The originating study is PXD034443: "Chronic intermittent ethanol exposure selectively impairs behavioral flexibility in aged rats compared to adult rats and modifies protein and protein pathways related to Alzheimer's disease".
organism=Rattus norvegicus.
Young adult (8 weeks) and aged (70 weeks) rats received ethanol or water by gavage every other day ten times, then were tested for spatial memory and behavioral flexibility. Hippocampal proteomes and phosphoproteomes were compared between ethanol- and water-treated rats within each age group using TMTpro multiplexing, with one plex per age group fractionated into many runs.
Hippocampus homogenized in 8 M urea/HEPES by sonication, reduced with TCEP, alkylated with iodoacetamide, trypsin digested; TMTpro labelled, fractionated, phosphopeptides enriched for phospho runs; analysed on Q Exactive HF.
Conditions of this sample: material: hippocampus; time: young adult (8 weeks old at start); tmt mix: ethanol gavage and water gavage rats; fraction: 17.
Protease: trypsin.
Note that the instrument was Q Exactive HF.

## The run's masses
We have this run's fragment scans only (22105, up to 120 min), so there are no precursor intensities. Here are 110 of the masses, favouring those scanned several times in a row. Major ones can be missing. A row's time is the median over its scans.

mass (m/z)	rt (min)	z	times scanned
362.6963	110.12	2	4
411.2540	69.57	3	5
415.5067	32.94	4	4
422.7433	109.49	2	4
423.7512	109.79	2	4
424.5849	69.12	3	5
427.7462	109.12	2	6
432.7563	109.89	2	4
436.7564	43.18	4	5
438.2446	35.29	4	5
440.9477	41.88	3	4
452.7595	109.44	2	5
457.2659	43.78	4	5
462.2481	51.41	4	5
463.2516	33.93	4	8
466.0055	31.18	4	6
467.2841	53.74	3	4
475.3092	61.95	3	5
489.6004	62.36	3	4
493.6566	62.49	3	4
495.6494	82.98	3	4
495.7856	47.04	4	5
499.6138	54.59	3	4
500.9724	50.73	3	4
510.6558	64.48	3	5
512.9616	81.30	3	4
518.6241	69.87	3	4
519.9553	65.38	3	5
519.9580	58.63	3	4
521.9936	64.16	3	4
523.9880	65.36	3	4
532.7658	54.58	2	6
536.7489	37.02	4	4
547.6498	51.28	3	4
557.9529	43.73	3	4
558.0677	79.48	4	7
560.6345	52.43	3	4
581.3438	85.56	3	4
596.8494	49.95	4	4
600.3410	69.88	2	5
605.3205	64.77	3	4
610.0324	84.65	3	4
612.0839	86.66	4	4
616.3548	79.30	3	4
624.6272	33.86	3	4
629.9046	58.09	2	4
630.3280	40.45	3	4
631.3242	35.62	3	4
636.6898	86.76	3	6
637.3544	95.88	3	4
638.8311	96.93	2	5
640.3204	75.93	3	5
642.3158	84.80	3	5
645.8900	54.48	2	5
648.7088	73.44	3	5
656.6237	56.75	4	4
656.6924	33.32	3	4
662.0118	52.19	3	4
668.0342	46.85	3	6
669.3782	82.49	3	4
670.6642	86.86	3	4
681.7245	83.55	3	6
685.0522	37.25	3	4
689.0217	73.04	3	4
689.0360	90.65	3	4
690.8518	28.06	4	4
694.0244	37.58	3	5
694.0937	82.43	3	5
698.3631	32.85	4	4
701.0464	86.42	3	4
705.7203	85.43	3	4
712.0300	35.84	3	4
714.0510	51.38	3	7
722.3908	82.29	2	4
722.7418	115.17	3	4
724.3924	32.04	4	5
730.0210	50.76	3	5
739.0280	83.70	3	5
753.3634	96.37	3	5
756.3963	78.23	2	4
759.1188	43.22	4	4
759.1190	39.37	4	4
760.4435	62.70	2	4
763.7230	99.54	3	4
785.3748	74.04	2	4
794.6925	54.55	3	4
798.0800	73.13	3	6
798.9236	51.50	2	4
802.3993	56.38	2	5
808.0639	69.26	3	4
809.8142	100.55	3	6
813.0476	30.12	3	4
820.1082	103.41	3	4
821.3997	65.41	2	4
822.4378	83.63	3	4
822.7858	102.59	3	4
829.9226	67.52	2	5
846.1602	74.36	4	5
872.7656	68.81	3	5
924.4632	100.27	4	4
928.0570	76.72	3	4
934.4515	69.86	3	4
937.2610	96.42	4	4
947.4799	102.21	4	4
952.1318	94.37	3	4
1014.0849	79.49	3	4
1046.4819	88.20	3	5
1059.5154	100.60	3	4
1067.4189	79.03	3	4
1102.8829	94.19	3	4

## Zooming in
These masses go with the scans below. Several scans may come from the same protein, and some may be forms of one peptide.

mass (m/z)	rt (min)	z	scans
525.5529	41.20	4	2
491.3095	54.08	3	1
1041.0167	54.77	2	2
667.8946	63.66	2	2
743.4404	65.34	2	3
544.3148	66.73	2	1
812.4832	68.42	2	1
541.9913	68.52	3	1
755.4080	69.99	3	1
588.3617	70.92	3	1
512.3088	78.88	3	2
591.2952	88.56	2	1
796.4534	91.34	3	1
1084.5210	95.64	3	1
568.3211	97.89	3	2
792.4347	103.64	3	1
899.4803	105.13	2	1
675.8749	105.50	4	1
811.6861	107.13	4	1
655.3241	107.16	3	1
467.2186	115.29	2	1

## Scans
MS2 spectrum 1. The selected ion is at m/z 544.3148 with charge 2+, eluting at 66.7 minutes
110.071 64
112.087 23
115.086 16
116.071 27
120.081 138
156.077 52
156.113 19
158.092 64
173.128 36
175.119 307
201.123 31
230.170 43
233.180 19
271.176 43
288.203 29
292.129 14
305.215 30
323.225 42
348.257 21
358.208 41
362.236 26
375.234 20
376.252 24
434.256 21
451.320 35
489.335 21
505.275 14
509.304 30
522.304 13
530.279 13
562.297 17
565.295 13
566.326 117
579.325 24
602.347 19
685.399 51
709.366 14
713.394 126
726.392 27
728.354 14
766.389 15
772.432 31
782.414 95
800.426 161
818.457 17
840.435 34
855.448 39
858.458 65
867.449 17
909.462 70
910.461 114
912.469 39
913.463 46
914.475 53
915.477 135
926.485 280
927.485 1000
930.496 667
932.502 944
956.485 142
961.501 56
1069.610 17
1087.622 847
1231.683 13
Explained peaks:
  112.087 R-NH3 immonium
  120.081 F immonium
  158.092 y1-NH3
  175.119 y1
  271.176 y2-NH3
  288.203 y2
  305.215 cleaved tag
  358.208 y3-NH3
  362.236 b1
  375.234 y3
  505.275 y4-NH3
  509.304 b2
  522.304 y4
  562.297 y5-NH3
  566.326 b3
  579.325 y5
  685.399 a4
  709.366 y6-NH3
  713.394 b4
  726.392 y6
  772.432 a5
  782.414 b5-H2O
  800.426 b5
  1087.622 precursor
Proposed sequence: [TMTpro]-GFGFSLR
Match confidence: 0.50
Other candidates: [TMTpro]-GFGFSIR, 0.50
The sequence fits with Ile and with Leu.

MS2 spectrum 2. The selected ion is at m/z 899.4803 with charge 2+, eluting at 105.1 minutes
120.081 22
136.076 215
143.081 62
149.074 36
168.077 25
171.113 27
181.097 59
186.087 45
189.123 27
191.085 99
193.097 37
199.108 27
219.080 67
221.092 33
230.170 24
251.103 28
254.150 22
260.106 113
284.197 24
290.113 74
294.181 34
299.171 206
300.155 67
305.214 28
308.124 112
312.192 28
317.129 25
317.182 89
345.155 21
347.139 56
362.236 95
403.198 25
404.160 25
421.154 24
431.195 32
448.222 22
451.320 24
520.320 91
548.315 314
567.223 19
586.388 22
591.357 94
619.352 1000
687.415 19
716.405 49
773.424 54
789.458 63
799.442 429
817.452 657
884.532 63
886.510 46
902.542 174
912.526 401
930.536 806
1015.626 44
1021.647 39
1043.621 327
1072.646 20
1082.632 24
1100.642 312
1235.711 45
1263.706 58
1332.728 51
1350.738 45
Explained peaks:
  136.076 Y immonium
  171.113 y2-H2O
  181.097 internal PT-H2O
  186.087 internal QG
  189.123 y2
  191.085 internal SM-CO
  193.097 internal GY-CO
  199.108 internal PT
  219.080 internal SM
  221.092 internal GY
  251.103 internal YS
  260.106 internal MQ
  284.197 internal LIG
  290.113 internal GYS-H2O
  294.181 internal PTL-H2O
  299.171 y3-H2O
  300.155 y3-NH3
  305.214 cleaved tag
  308.124 internal GYS
  312.192 internal PTL
  317.129 internal MQG
  317.182 y3
  347.139 internal SMQ
  362.236 b1
  404.160 internal SMQG
  431.195 y4-NH3
  448.222 y4
  520.320 a2
  548.315 b2
  591.357 a3
  619.352 b3
  716.405 b4
  789.458 a5
  799.442 b5-H2O
  817.452 b5
  902.542 a6
  912.526 b6-H2O
  930.536 b6
  1015.626 a7
  1043.621 b7
  1072.646 a8
  1082.632 b8-H2O
  1100.642 b8
  1235.711 a9
  1263.706 b9
  1332.728 b10-H2O
  1350.738 b10
Proposed sequence: [TMTpro]-GWAPTLIGYSMQGL
Match confidence: 0.99

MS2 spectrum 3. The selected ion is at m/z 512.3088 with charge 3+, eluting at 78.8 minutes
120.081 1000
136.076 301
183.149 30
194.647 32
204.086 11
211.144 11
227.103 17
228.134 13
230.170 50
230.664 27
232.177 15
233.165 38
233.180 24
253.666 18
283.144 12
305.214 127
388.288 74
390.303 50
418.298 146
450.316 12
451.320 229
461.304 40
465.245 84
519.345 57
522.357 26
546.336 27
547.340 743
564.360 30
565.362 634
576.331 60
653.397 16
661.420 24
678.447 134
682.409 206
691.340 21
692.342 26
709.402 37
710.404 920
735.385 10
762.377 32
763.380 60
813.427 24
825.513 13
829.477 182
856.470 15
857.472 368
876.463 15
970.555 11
Explained peaks:
  120.081 F immonium
  136.076 Y immonium
  228.134 internal IN
  305.214 cleaved tag
  390.303 a1
  418.298 b1
  451.320 y1
  519.345 a2
  547.340 b2
  565.362 y2
  661.420 y3-NH3
  678.447 y3
  682.409 a3
  710.404 b3
  825.513 y4
  829.477 a4
  857.472 b4
  970.555 b5
Proposed sequence: [TMTpro]-LEYFINK[TMTpro]
Match confidence: 0.99

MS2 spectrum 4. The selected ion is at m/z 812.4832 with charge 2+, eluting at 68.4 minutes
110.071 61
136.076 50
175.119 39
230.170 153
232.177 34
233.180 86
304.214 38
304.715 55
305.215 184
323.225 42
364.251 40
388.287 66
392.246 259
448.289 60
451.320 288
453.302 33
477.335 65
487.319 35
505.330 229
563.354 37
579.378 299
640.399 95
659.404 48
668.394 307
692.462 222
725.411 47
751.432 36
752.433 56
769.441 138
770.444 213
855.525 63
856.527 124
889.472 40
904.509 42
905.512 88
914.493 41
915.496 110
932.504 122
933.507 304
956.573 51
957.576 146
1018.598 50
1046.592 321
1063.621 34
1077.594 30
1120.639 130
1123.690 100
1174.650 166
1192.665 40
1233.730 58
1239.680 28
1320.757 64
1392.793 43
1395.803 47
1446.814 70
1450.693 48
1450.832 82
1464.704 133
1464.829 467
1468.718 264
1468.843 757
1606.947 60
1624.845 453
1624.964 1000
Explained peaks:
  136.076 Y immonium
  305.215 cleaved tag
  364.251 a1
  392.246 b1
  451.320 y1
  477.335 a2
  487.319 b2-H2O
  505.330 b2
  579.378 y2
  640.399 a3
  668.394 b3
  692.462 y3
  751.432 b4-H2O
  769.441 b4
  855.525 y4
  904.509 a5
  914.493 b5-H2O
  932.504 b5
  956.573 y5
Proposed sequence: [TMTpro]-SLYTYIQK[TMTpro]
Match confidence: 0.99

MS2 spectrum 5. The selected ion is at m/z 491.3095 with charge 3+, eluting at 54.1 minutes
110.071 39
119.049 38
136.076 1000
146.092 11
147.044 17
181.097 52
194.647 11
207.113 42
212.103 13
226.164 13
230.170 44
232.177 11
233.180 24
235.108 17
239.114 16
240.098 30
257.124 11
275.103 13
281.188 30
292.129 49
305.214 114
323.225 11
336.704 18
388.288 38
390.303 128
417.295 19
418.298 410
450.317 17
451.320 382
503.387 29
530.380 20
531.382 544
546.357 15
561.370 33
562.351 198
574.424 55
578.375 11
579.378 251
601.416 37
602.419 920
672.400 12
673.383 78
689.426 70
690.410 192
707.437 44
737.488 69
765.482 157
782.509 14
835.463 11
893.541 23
Explained peaks:
  136.076 Y immonium
  207.113 internal AY-CO
  226.164 y1²⁺
  235.108 internal AY
  257.124 internal QQ
  292.129 internal YQ
  305.214 cleaved tag
  390.303 a1
  418.298 b1
  451.320 y1
  503.387 a2
  531.382 b2
  561.370 y2-H2O
  562.351 y2-NH3
  574.424 a3
  579.378 y2
  602.419 b3
  689.426 y3-H2O
  690.410 y3-NH3
  707.437 y3
  737.488 a4
  765.482 b4
  893.541 b5
Proposed sequence: [TMTpro]-IIAYQQK[TMTpro]
Match confidence: 0.99

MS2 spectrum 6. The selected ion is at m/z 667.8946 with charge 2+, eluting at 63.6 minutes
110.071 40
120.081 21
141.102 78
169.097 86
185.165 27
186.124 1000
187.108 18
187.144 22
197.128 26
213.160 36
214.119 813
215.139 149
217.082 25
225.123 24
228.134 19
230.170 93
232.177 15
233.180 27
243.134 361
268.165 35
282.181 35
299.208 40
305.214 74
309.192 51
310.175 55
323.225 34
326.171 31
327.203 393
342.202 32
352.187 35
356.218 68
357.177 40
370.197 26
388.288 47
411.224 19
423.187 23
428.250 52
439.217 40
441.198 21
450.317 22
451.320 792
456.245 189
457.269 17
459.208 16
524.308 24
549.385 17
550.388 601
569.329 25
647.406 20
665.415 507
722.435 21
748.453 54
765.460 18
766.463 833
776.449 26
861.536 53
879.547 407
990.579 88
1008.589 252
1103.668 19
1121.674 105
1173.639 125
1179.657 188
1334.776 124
Explained peaks:
  185.165 internal VL-CO
  186.124 a2
  187.144 internal LT-CO
  197.128 internal LT-H2O
  213.160 internal VL
  214.119 b2
  215.139 internal LT
  217.082 internal TD
  225.123 internal LE-H2O
  243.134 internal LE
  299.208 a3
  305.214 cleaved tag
  309.192 b3-H2O
  310.175 b3-NH3
  327.203 b3
  342.202 internal VLE
  356.218 internal LEL
  428.250 a4
  439.217 b4-NH3
  451.320 y1
  456.245 b4
  459.208 internal ELTD
  550.388 y2
  569.329 b5
  647.406 y3-H2O
  665.415 y3
  748.453 y4-H2O
  766.463 y4
  861.536 y5-H2O
  879.547 y5
  990.579 y6-H2O
  1008.589 y6
  1103.668 y7-H2O
  1121.674 y7
  1334.776 precursor
Proposed sequence: NVLELTDVK[TMTpro]
Match confidence: 0.99

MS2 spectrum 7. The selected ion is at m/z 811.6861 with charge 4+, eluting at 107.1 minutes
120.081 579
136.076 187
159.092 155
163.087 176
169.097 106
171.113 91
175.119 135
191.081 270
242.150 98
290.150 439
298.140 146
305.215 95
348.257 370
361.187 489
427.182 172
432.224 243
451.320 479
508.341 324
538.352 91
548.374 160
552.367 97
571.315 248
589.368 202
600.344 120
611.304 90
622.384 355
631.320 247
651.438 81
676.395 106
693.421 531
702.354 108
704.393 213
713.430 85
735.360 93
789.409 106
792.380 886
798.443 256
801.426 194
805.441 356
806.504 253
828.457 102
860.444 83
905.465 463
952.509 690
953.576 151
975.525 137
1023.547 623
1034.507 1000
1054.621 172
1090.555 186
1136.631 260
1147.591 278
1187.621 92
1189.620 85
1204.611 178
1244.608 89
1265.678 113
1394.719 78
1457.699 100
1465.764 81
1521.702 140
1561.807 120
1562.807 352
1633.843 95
Explained peaks:
  120.081 F immonium
  171.113 internal GL
  305.215 cleaved tag
  451.320 y1
  508.341 y2
  622.384 y3
  676.395 y4-NH3
  693.421 y4
  735.360 b4
  792.380 b5
  806.504 y5
  905.465 b6
  953.576 y6
  1034.507 b7
  1054.621 y7
  1147.591 b8
  1204.611 b9
Proposed sequence: [TMTpro]-NNSN[Deamidated]GLEIGC[Carbamidomethyl]VVDAASGLLTFIANGK[TMTpro]
Match confidence: 0.75
Other candidates: [TMTpro]-N[Deamidated]NSNGLEIGC[Carbamidomethyl]VVDAASGLLTFIANGK[TMTpro], 0.15; [TMTpro]-NN[Deamidated]SNGLEIGC[Carbamidomethyl]VVDAASGLLTFIANGK[TMTpro], 0.10
Too few site-determining ions to place the modification firmly.

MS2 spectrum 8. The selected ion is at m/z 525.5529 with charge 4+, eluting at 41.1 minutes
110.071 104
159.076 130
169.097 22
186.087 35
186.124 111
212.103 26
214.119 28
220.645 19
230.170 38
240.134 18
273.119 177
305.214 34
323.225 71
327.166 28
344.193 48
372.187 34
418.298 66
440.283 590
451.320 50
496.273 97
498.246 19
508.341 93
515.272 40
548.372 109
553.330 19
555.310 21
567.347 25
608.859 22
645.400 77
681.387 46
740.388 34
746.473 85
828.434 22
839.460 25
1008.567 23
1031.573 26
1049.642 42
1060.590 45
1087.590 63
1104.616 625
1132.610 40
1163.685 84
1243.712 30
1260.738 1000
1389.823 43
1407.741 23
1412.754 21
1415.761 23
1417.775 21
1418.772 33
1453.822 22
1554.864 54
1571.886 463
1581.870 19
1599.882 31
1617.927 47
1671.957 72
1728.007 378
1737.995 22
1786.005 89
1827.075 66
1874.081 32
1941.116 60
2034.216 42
Explained peaks:
  305.214 cleaved tag
  451.320 y1
  515.272 internal PNFR
  548.372 y2
  746.473 y4
  839.460 b5
  1049.642 y6
  1163.685 y7
  1243.712 y8-NH3
  1260.738 y8
Proposed sequence: [TMTpro]-SANVYPNFRPTPK[TMTpro]
Match confidence: 0.98

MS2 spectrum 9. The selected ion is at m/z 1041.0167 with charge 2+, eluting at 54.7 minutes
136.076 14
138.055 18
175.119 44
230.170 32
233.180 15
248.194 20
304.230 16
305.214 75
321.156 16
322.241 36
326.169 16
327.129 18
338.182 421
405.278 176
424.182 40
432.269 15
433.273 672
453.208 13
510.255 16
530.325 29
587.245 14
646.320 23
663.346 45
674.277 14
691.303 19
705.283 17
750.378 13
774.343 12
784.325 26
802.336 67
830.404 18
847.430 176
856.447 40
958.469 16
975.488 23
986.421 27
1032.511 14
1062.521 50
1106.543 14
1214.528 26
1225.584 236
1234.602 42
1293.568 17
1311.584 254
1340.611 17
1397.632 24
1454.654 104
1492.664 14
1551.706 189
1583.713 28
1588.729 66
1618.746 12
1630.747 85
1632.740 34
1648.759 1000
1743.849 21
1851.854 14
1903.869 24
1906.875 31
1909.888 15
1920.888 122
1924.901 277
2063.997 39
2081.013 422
Explained peaks:
  136.076 Y immonium
  175.119 y1
  305.214 cleaved tag
  321.156 y2-NH3
  326.169 internal PLD
  327.129 internal PGGD
  338.182 y2
  405.278 a1
  424.182 internal PPGGD
  433.273 b1
  453.208 y3
  510.255 internal PSPLD
  530.325 b2
  587.245 internal PPGGDY
  646.320 y5-NH3
  663.346 y5
  750.378 y6
  830.404 y7-NH3
  847.430 y7
  856.447 b6
  958.469 y8-NH3
  975.488 y8
  1032.511 precursor-NH3²⁺
  1062.521 y9
  1106.543 b8
  1225.584 y10
  1234.602 b9
  1340.611 y11
  1397.632 y12
  1454.654 y13
  1551.706 y14
  1630.747 y15-H2O
  1648.759 y15
  1743.849 b14
  2081.013 precursor
Proposed sequence: [TMTpro]-QPPGGDYSQPSPLDYR
Match confidence: 0.99

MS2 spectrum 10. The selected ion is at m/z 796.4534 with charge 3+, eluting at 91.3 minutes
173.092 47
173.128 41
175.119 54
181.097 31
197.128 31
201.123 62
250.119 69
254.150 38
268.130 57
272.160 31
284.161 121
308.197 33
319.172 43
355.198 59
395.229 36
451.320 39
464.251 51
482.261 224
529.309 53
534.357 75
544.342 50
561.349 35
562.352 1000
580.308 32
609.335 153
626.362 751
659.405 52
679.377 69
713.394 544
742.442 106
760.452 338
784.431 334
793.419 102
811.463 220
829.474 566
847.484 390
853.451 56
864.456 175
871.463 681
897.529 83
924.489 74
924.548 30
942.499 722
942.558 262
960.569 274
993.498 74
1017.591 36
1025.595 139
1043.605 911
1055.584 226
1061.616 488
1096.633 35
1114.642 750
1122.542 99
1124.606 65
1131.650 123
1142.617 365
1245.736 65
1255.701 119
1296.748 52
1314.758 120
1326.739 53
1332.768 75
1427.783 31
Explained peaks:
  173.092 internal TA
  173.128 internal SI-CO
  175.119 y1
  201.123 internal SI
  254.150 internal ALS-H2O
  272.160 internal ALS
  308.197 internal PPL
  319.172 y3
  355.198 internal PLSG
  395.229 internal SPPL
  529.309 y5
  534.357 a3
  544.342 b3-H2O
  562.352 b3
  609.335 y6-NH3
  626.362 y6
  659.405 b4
  713.394 y7
  742.442 b5-H2O
  760.452 b5
  784.431 y8
  829.474 b6-H2O
  847.484 b6
  853.451 y9-H2O
  871.463 y9
  924.489 y10-H2O
  942.499 y10
  942.558 b7-H2O
  960.569 b7
  1043.605 b8-H2O
  1055.584 y11
  1061.616 b8
  1114.642 b9-H2O
  1124.606 y12-H2O
  1142.617 y12
  1245.736 b10
  1255.701 y13
  1314.758 b11-H2O
  1326.739 y14
  1332.768 b11
  1427.783 y15
Proposed sequence: [TMTpro]-GSIPTSLTALSLASASPPLSGR
Match confidence: 0.99

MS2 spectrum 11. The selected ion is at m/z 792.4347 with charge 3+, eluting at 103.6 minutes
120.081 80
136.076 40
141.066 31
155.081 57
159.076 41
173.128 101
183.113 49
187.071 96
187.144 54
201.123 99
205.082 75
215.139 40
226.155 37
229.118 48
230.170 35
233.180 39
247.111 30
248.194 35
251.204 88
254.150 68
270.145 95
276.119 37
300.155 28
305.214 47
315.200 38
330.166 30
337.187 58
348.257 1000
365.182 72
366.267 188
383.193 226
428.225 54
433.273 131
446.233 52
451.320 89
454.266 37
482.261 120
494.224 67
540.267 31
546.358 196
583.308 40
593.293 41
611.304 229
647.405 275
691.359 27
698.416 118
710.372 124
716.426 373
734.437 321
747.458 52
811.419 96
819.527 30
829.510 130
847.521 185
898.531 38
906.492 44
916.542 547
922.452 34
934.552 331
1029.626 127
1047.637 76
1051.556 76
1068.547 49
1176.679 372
Explained peaks:
  155.081 internal PG
  173.128 internal SI-CO
  183.113 internal SI-H2O
  187.071 y2-H2O
  187.144 internal IT-CO
  201.123 internal SI
  205.082 y2
  215.139 internal IT
  229.118 internal VE
  254.150 internal PGV
  276.119 y3
  300.155 internal IAD
  305.214 cleaved tag
  330.166 internal SIE
  383.193 internal EPGV
  433.273 b1
  482.261 internal PGVEV
  546.358 b2
  611.304 internal PGVEVE
  647.405 b3
  716.426 b4-H2O
  734.437 b4
  819.527 a5
  829.510 b5-H2O
  847.521 b5
  916.542 b6-H2O
  934.552 b6
  1029.626 b7-H2O
  1047.637 b7
  1176.679 b8
Proposed sequence: [TMTpro]-QITSISIEPGVEVEVTIADA
Match confidence: 0.99

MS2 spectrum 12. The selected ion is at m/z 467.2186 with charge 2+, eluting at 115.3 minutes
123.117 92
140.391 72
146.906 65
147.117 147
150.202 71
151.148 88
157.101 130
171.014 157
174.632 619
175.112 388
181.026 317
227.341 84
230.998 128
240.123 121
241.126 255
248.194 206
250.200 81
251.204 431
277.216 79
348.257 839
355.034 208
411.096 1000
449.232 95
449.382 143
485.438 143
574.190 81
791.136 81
Explained peaks: no ion series assigned
Proposed sequence: no confident match

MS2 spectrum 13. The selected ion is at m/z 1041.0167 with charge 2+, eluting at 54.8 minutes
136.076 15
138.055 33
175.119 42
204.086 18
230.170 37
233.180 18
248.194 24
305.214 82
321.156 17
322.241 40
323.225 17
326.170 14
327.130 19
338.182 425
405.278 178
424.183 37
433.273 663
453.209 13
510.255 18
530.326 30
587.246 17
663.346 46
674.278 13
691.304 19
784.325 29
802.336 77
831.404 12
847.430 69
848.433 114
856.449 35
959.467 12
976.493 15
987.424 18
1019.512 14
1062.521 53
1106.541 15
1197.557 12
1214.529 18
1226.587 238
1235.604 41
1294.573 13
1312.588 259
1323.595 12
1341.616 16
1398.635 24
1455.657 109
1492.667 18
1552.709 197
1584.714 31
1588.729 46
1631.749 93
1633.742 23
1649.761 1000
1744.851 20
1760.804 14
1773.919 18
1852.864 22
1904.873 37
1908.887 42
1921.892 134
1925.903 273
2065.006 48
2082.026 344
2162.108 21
Same precursor as scan 9 and at about the same time. Shared peaks include that scan's b6, b8, y1, y2, y3, y5, y7 and y9.
Explained peaks:
  136.076 Y immonium
  175.119 y1
  305.214 cleaved tag
  321.156 y2-NH3
  326.170 internal PLD
  327.130 internal PGGD
  338.182 y2
  405.278 a1
  424.183 internal PPGGD
  433.273 b1
  453.209 y3
  510.255 internal PSPLD
  530.326 b2
  587.246 internal PPGGDY
  663.346 y5
  847.430 y7
  856.449 b6
  1019.512 b7
  1062.521 y9
  1106.541 b8
  1323.595 y11-NH3
Proposed sequence: [TMTpro]-QPPGGDYSQPSPLDYR
Match confidence: 0.99

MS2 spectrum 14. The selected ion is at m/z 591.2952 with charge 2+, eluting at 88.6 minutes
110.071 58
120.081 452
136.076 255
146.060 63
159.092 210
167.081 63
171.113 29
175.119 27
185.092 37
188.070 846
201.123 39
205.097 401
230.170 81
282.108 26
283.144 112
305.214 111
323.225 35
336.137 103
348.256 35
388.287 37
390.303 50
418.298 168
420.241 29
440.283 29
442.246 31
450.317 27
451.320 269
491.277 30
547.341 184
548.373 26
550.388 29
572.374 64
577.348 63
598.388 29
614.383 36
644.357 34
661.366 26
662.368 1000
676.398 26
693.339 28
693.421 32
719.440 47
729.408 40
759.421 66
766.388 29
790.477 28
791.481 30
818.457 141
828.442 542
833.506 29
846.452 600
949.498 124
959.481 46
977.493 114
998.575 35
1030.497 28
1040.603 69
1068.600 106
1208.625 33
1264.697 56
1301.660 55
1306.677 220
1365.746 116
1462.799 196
Explained peaks:
  159.092 W immonium
  167.081 internal PS-H2O
  185.092 internal PS
  205.097 y1
  305.214 cleaved tag
  336.137 y2
  390.303 a1
  418.298 b1
  547.341 b2
  644.357 b3-H2O
  662.368 b3
  759.421 b4
  818.457 a5
  828.442 b5-H2O
  846.452 b5
  949.498 a6
  959.481 b6-H2O
  977.493 b6
Proposed sequence: [TMTpro]-LEDPSMW
Match confidence: 0.99

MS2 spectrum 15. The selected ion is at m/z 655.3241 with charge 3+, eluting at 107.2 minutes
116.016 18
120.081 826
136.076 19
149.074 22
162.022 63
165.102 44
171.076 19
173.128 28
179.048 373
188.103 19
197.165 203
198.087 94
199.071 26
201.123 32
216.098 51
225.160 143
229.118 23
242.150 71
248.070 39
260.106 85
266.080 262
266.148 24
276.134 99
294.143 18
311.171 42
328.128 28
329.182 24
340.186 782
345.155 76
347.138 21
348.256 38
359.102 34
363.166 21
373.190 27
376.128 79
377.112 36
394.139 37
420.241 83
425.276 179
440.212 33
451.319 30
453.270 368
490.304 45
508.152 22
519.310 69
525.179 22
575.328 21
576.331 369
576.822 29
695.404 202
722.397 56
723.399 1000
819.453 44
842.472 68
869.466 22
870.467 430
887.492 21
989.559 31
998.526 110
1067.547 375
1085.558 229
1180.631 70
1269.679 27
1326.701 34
Explained peaks:
  120.081 F immonium
  173.128 internal SL-CO
  179.048 y1
  188.103 internal QS-CO
  198.087 internal QS-H2O
  201.123 internal SL
  216.098 internal QS
  242.150 internal LAG
  248.070 y2-H2O
  260.106 internal MQ
  266.080 y2
  276.134 internal FQ
  311.171 internal QSL-H2O
  329.182 internal QSL
  345.155 internal FQS-H2O
  347.138 internal MQS
  363.166 internal FQS
  373.190 internal LMQ
  376.128 y3-H2O
  377.112 y3-NH3
  394.139 y3
  420.241 b1
  508.152 y4-NH3
  519.310 b2
  525.179 y4
  576.331 b3
  695.404 a4
  723.399 b4
  842.472 a5
  870.467 b5
  998.526 b6
  1067.547 b7-H2O
  1085.558 b7
  1180.631 b8-H2O
  1269.679 b9
  1326.701 b10
Proposed sequence: [TMTpro]-DVGFFQSLAGLMQSC[Carbamidomethyl]
Match confidence: 0.99

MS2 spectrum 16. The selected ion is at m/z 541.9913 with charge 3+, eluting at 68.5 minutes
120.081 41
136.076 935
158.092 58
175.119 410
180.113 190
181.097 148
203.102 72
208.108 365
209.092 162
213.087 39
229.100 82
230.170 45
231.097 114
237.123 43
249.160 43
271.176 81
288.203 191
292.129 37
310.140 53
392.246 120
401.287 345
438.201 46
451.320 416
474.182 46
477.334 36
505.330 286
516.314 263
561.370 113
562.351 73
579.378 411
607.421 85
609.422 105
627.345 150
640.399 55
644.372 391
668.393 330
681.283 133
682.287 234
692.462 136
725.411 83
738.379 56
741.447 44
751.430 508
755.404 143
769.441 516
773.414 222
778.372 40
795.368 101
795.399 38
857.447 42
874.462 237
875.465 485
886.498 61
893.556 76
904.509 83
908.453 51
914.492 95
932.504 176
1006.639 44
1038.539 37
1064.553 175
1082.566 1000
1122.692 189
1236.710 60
The same neutral mass as scan 4, at another charge and at about the same time. The peaks in common include scan 4's b1, b2, b3, b4, b5, y1, y2 and y3.
Explained peaks:
  136.076 Y immonium
  392.246 b1
  451.320 y1
  477.334 a2
  505.330 b2
  561.370 y2-H2O
  562.351 y2-NH3
  579.378 y2
  640.399 a3
  668.393 b3
  692.462 y3
  741.447 a4
  751.430 b4-H2O
  769.441 b4
  904.509 a5
  914.492 b5-H2O
  932.504 b5
Proposed sequence: [TMTpro]-SLYTYIQK[TMTpro]
Match confidence: 0.99

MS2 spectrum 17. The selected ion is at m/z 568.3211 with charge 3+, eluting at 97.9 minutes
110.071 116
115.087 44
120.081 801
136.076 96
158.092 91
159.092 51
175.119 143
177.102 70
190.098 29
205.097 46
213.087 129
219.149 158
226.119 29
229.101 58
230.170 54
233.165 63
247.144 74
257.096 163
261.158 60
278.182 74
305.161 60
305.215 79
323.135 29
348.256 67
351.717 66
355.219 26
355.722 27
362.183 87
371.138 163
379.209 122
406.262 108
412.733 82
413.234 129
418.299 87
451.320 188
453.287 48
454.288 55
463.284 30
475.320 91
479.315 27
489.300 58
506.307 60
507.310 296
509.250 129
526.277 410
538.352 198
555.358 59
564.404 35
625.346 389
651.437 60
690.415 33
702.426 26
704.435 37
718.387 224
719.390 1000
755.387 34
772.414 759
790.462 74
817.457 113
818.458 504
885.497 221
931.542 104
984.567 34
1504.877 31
Explained peaks:
  120.081 F immonium
  158.092 y1-NH3
  175.119 y1
  177.102 internal FG-CO
  205.097 internal FG
  213.087 internal PD
  219.149 internal FV-CO
  233.165 internal IF-CO
  247.144 internal FV
  261.158 internal IF
  305.161 y2-NH3
  305.215 cleaved tag
  362.183 y3-NH3
  379.209 y3
  406.262 b1
  479.315 a2
  489.300 b2-H2O
  507.310 b2
  509.250 y4-NH3
  526.277 y4
  625.346 y5
  719.390 b4
  755.387 y6-NH3
  772.414 y6
  790.462 a5
  818.458 b5
  885.497 y7
  931.542 b6
  984.567 y8
Proposed sequence: [TMTpro]-TTPDVIFVFGFR
Match confidence: 0.99

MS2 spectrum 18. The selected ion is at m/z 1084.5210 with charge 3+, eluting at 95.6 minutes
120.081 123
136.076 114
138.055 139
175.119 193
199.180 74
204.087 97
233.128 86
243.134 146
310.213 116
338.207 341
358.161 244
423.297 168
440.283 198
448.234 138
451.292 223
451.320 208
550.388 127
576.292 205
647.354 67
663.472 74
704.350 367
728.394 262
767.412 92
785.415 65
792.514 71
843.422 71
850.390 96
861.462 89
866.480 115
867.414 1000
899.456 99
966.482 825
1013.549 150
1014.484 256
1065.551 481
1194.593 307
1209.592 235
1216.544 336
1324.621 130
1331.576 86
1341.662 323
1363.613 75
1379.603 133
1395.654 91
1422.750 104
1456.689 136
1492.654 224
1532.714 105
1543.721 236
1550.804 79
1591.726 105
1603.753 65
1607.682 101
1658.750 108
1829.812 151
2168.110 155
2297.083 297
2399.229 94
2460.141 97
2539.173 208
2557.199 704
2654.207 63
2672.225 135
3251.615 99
Explained peaks:
  120.081 F immonium
  136.076 Y immonium
  175.119 y1
  243.134 internal IE
  358.161 internal IED
  448.234 y3
  576.292 y4
  704.350 y5
  850.390 y6-NH3
  867.414 y6
  966.482 y7
  1065.551 y8
  1194.593 y9
  1341.662 y10
  1422.750 b9
  1456.689 y11
  1543.721 y12
  1658.750 y13
  1829.812 y15
Proposed sequence: [TMTpro]-Q[Ammonia-loss]LIIEDPYYGNDSDFEVVYQQC[Carbamidomethyl]LR
Match confidence: 0.45
Other candidates: [TMTpro]-QLIIEDPYYGN[Ammonia-loss]DSDFEVVYQQC[Carbamidomethyl]LR, 0.10; none of these, 0.45
Too few site-determining ions to place the modification firmly.

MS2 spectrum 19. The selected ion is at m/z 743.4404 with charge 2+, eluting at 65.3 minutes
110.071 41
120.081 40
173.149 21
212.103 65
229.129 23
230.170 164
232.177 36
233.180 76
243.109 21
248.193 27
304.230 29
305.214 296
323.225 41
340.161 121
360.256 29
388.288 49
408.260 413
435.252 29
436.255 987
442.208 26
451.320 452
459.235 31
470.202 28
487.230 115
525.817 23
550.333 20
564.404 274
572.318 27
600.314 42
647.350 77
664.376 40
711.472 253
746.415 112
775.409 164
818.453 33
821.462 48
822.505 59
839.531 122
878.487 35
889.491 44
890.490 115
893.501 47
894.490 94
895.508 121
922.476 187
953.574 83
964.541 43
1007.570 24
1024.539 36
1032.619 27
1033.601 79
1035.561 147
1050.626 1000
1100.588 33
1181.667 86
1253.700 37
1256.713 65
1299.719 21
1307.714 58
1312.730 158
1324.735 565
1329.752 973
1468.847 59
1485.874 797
Explained peaks:
  120.081 F immonium
  212.103 internal PN
  243.109 internal NQ
  305.214 cleaved tag
  340.161 internal PNQ
  408.260 a1
  436.255 b1
  451.320 y1
  487.230 internal PNQF
  525.817 y6²⁺
  564.404 y2
  600.314 internal PNQFL
  647.350 b3
  711.472 y3
  775.409 b4
  822.505 y4-NH3
  839.531 y4
  922.476 b5
  953.574 y5
  1007.570 a6
  1033.601 y6-NH3
  1035.561 b6
  1050.626 y6
  1485.874 precursor
Proposed sequence: [TMTpro]-MPNQFLK[TMTpro]
Match confidence: 0.99

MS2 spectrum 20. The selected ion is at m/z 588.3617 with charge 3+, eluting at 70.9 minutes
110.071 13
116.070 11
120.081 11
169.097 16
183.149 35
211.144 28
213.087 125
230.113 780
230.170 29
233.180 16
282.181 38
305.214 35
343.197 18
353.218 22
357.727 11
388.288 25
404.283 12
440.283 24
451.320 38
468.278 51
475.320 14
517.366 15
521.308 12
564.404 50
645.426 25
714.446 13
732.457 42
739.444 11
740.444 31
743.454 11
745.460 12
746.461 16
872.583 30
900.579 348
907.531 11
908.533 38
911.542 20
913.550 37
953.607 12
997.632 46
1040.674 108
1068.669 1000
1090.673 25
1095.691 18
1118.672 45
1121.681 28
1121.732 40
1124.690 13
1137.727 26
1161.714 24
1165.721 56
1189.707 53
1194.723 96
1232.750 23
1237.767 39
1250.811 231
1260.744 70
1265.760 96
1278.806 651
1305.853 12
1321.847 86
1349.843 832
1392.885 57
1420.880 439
Explained peaks:
  169.097 internal PA
  183.149 internal PL-CO
  211.144 internal PL
  213.087 y2-NH3
  230.113 y2
  282.181 internal APL
  305.214 cleaved tag
  343.197 y3
  353.218 internal APLA
  440.283 a1
  468.278 b1
  521.308 internal PAPLAA
  872.583 a2
  900.579 b2
  997.632 b3
  1040.674 a4
  1068.669 b4
  1137.727 a5
  1165.721 b5
  1250.811 a6
  1278.806 b6
  1321.847 a7
  1349.843 b7
  1392.885 a8
  1420.880 b8
Proposed sequence: [TMTpro]-YK[TMTpro]PAPLAALPN
Match confidence: 0.99

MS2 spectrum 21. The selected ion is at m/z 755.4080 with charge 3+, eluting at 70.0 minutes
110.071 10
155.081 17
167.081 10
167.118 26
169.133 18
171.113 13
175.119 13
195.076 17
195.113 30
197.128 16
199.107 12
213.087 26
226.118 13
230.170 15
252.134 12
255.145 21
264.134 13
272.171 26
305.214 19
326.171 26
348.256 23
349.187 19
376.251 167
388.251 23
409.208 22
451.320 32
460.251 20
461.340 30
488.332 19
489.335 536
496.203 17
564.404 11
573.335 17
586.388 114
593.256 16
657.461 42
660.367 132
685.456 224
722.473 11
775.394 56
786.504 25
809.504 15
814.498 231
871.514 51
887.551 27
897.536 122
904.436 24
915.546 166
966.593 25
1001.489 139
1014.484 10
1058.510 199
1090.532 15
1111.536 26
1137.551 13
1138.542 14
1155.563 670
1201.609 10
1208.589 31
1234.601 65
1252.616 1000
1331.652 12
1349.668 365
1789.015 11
Explained peaks:
  155.081 internal PG
  167.118 internal PP-CO
  169.133 internal PV-CO
  171.113 internal TP-CO
  175.119 y1
  195.113 internal PP
  197.128 internal PV
  199.107 internal TP
  252.134 internal PPG
  255.145 y2-NH3
  272.171 y2
  305.214 cleaved tag
  326.171 internal PVE
  348.256 a1
  349.187 internal PPPG
  376.251 b1
  460.251 y4
  461.340 a2
  489.335 b2
  496.203 internal PGPED
  573.335 y5
  586.388 b3
  593.256 internal PPGPED
  657.461 a4
  660.367 y6
  685.456 b4
  775.394 y7
  786.504 a5
  814.498 b5
  887.551 a6
  897.536 b6-H2O
  904.436 y8
  915.546 b6
  1001.489 y9
  1058.510 y10
  1137.551 y11-H2O
  1138.542 y11-NH3
  1155.563 y11
  1234.601 y12-H2O
  1252.616 y12
  1331.652 y13-H2O
  1349.668 y13
Proposed sequence: [TMTpro]-ALPVETPPPGPEDSLSTPR
Match confidence: 0.99

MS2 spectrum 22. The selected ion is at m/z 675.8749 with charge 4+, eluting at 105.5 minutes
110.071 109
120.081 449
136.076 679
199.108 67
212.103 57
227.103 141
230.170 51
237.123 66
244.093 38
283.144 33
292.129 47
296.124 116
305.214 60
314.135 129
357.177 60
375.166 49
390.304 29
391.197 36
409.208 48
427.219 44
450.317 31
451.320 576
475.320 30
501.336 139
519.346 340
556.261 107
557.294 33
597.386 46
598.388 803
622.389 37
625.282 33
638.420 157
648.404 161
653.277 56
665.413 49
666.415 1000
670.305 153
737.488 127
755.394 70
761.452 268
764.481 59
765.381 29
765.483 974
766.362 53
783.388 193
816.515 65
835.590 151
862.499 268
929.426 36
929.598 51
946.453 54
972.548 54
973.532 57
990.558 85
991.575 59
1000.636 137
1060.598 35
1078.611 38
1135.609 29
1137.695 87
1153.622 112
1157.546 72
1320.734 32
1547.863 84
Explained peaks:
  120.081 F immonium
  136.076 Y immonium
  199.108 internal PE-CO
  227.103 internal PE
  244.093 internal EN
  292.129 internal YQ
  296.124 internal PES-H2O
  305.214 cleaved tag
  314.135 internal PES
  357.177 internal LEN
  390.304 a1
  391.197 internal NLY
  427.219 internal PESL
  451.320 y1
  501.336 b2-H2O
  519.346 b2
  556.261 internal PESLE
  598.388 y2
  638.420 a3
  648.404 b3-H2O
  666.415 b3
  670.305 internal PESLEN
  737.488 a4
  755.394 y9²⁺
  761.452 y3
  765.483 b4
  862.499 y4
  972.548 y5-H2O
  973.532 y5-NH3
  990.558 y5
  991.575 b6
  1060.598 b7-H2O
  1078.611 b7
  1135.609 y6-H2O
  1153.622 y6
  1320.734 b9
  1547.863 b11
Proposed sequence: [TMTpro]-LTFVPESLENLYQTYFK[TMTpro]
Match confidence: 0.99

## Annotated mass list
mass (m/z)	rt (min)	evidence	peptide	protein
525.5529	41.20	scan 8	[TMTpro]-SANVYPNFRPTPK[TMTpro]	Ndufb4
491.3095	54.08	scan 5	[TMTpro]-IIAYQQK[TMTpro]	Ryr2
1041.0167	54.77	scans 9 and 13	[TMTpro]-QPPGGDYSQPSPLDYR	Magi2
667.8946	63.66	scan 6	NVLELTDVK[TMTpro]	Ptprs
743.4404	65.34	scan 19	[TMTpro]-MPNQFLK[TMTpro]	Ryr2
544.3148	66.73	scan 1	[TMTpro]-GFGFSLR (I or L uncertain)	Magi2 (or a close relative)
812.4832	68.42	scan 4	[TMTpro]-SLYTYIQK[TMTpro]	Ptprs
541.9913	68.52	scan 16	[TMTpro]-SLYTYIQK[TMTpro]	Ptprs
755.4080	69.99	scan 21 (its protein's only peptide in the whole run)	[TMTpro]-ALPVETPPPGPEDSLSTPR	Selenoo (rests on one peptide)
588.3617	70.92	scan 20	[TMTpro]-YK[TMTpro]PAPLAALPN	Ndufb4
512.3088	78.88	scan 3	[TMTpro]-LEYFINK[TMTpro]	Ryr2
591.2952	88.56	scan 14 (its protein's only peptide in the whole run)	[TMTpro]-LEDPSMW	Npy (rests on one peptide)
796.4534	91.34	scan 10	[TMTpro]-GSIPTSLTALSLASASPPLSGR	Ppfia4
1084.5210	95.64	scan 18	[TMTpro]-Q[Ammonia-loss]LIIEDPYYGNDSDFEVVYQQC[Carbamidomethyl]LR (only a guess)	Acp1, if the peptide is right
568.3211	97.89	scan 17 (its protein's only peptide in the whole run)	[TMTpro]-TTPDVIFVFGFR	Rps24 (rests on one peptide)
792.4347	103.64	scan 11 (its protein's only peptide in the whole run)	[TMTpro]-QITSISIEPGVEVEVTIADA	Rps20 (rests on one peptide)
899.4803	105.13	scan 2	[TMTpro]-GWAPTLIGYSMQGL	Slc25a3
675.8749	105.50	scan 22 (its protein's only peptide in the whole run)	[TMTpro]-LTFVPESLENLYQTYFK[TMTpro]	Adcy3 (rests on one peptide)
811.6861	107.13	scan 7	[TMTpro]-NNSN[Deamidated]GLEIGC[Carbamidomethyl]VVDAASGLLTFIANGK[TMTpro] (site uncertain)	Ryr2
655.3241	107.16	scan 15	[TMTpro]-DVGFFQSLAGLMQSC[Carbamidomethyl]	Ryr2
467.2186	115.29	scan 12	unknown	-

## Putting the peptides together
- Scans 1, 9 and 13: 2 peptides of Membrane-associated guanylate kinase, WW and PDZ domain-containing protein 2 (Magi2, O88382). These scans cover residues 1102-1117 and 1150-1156 of its 1277 residues. 1 of the peptides could also come from a close relative.
- Scans 3, 5, 7, 15 and 19: 5 peptides of Ryanodine receptor 2 (Ryr2, B0LPN4). These scans cover residues 1494-1519, 1593-1599, 2709-2715, 3774-3788 and 4471-4477 of its 4955 residues.
- Scans 4, 6 and 16: 2 peptides of Receptor-type tyrosine-protein phosphatase S (Ptprs, Q64605). These scans cover residues 283-291 and 1619-1626 of its 1907 residues.
- Scans 8 and 20: 2 peptides of NADH dehydrogenase [ubiquinone] 1 beta subcomplex subunit 4 (Ndufb4, A0A8I5ZPY8). These scans cover residues 6-16 and 73-85 of its 163 residues.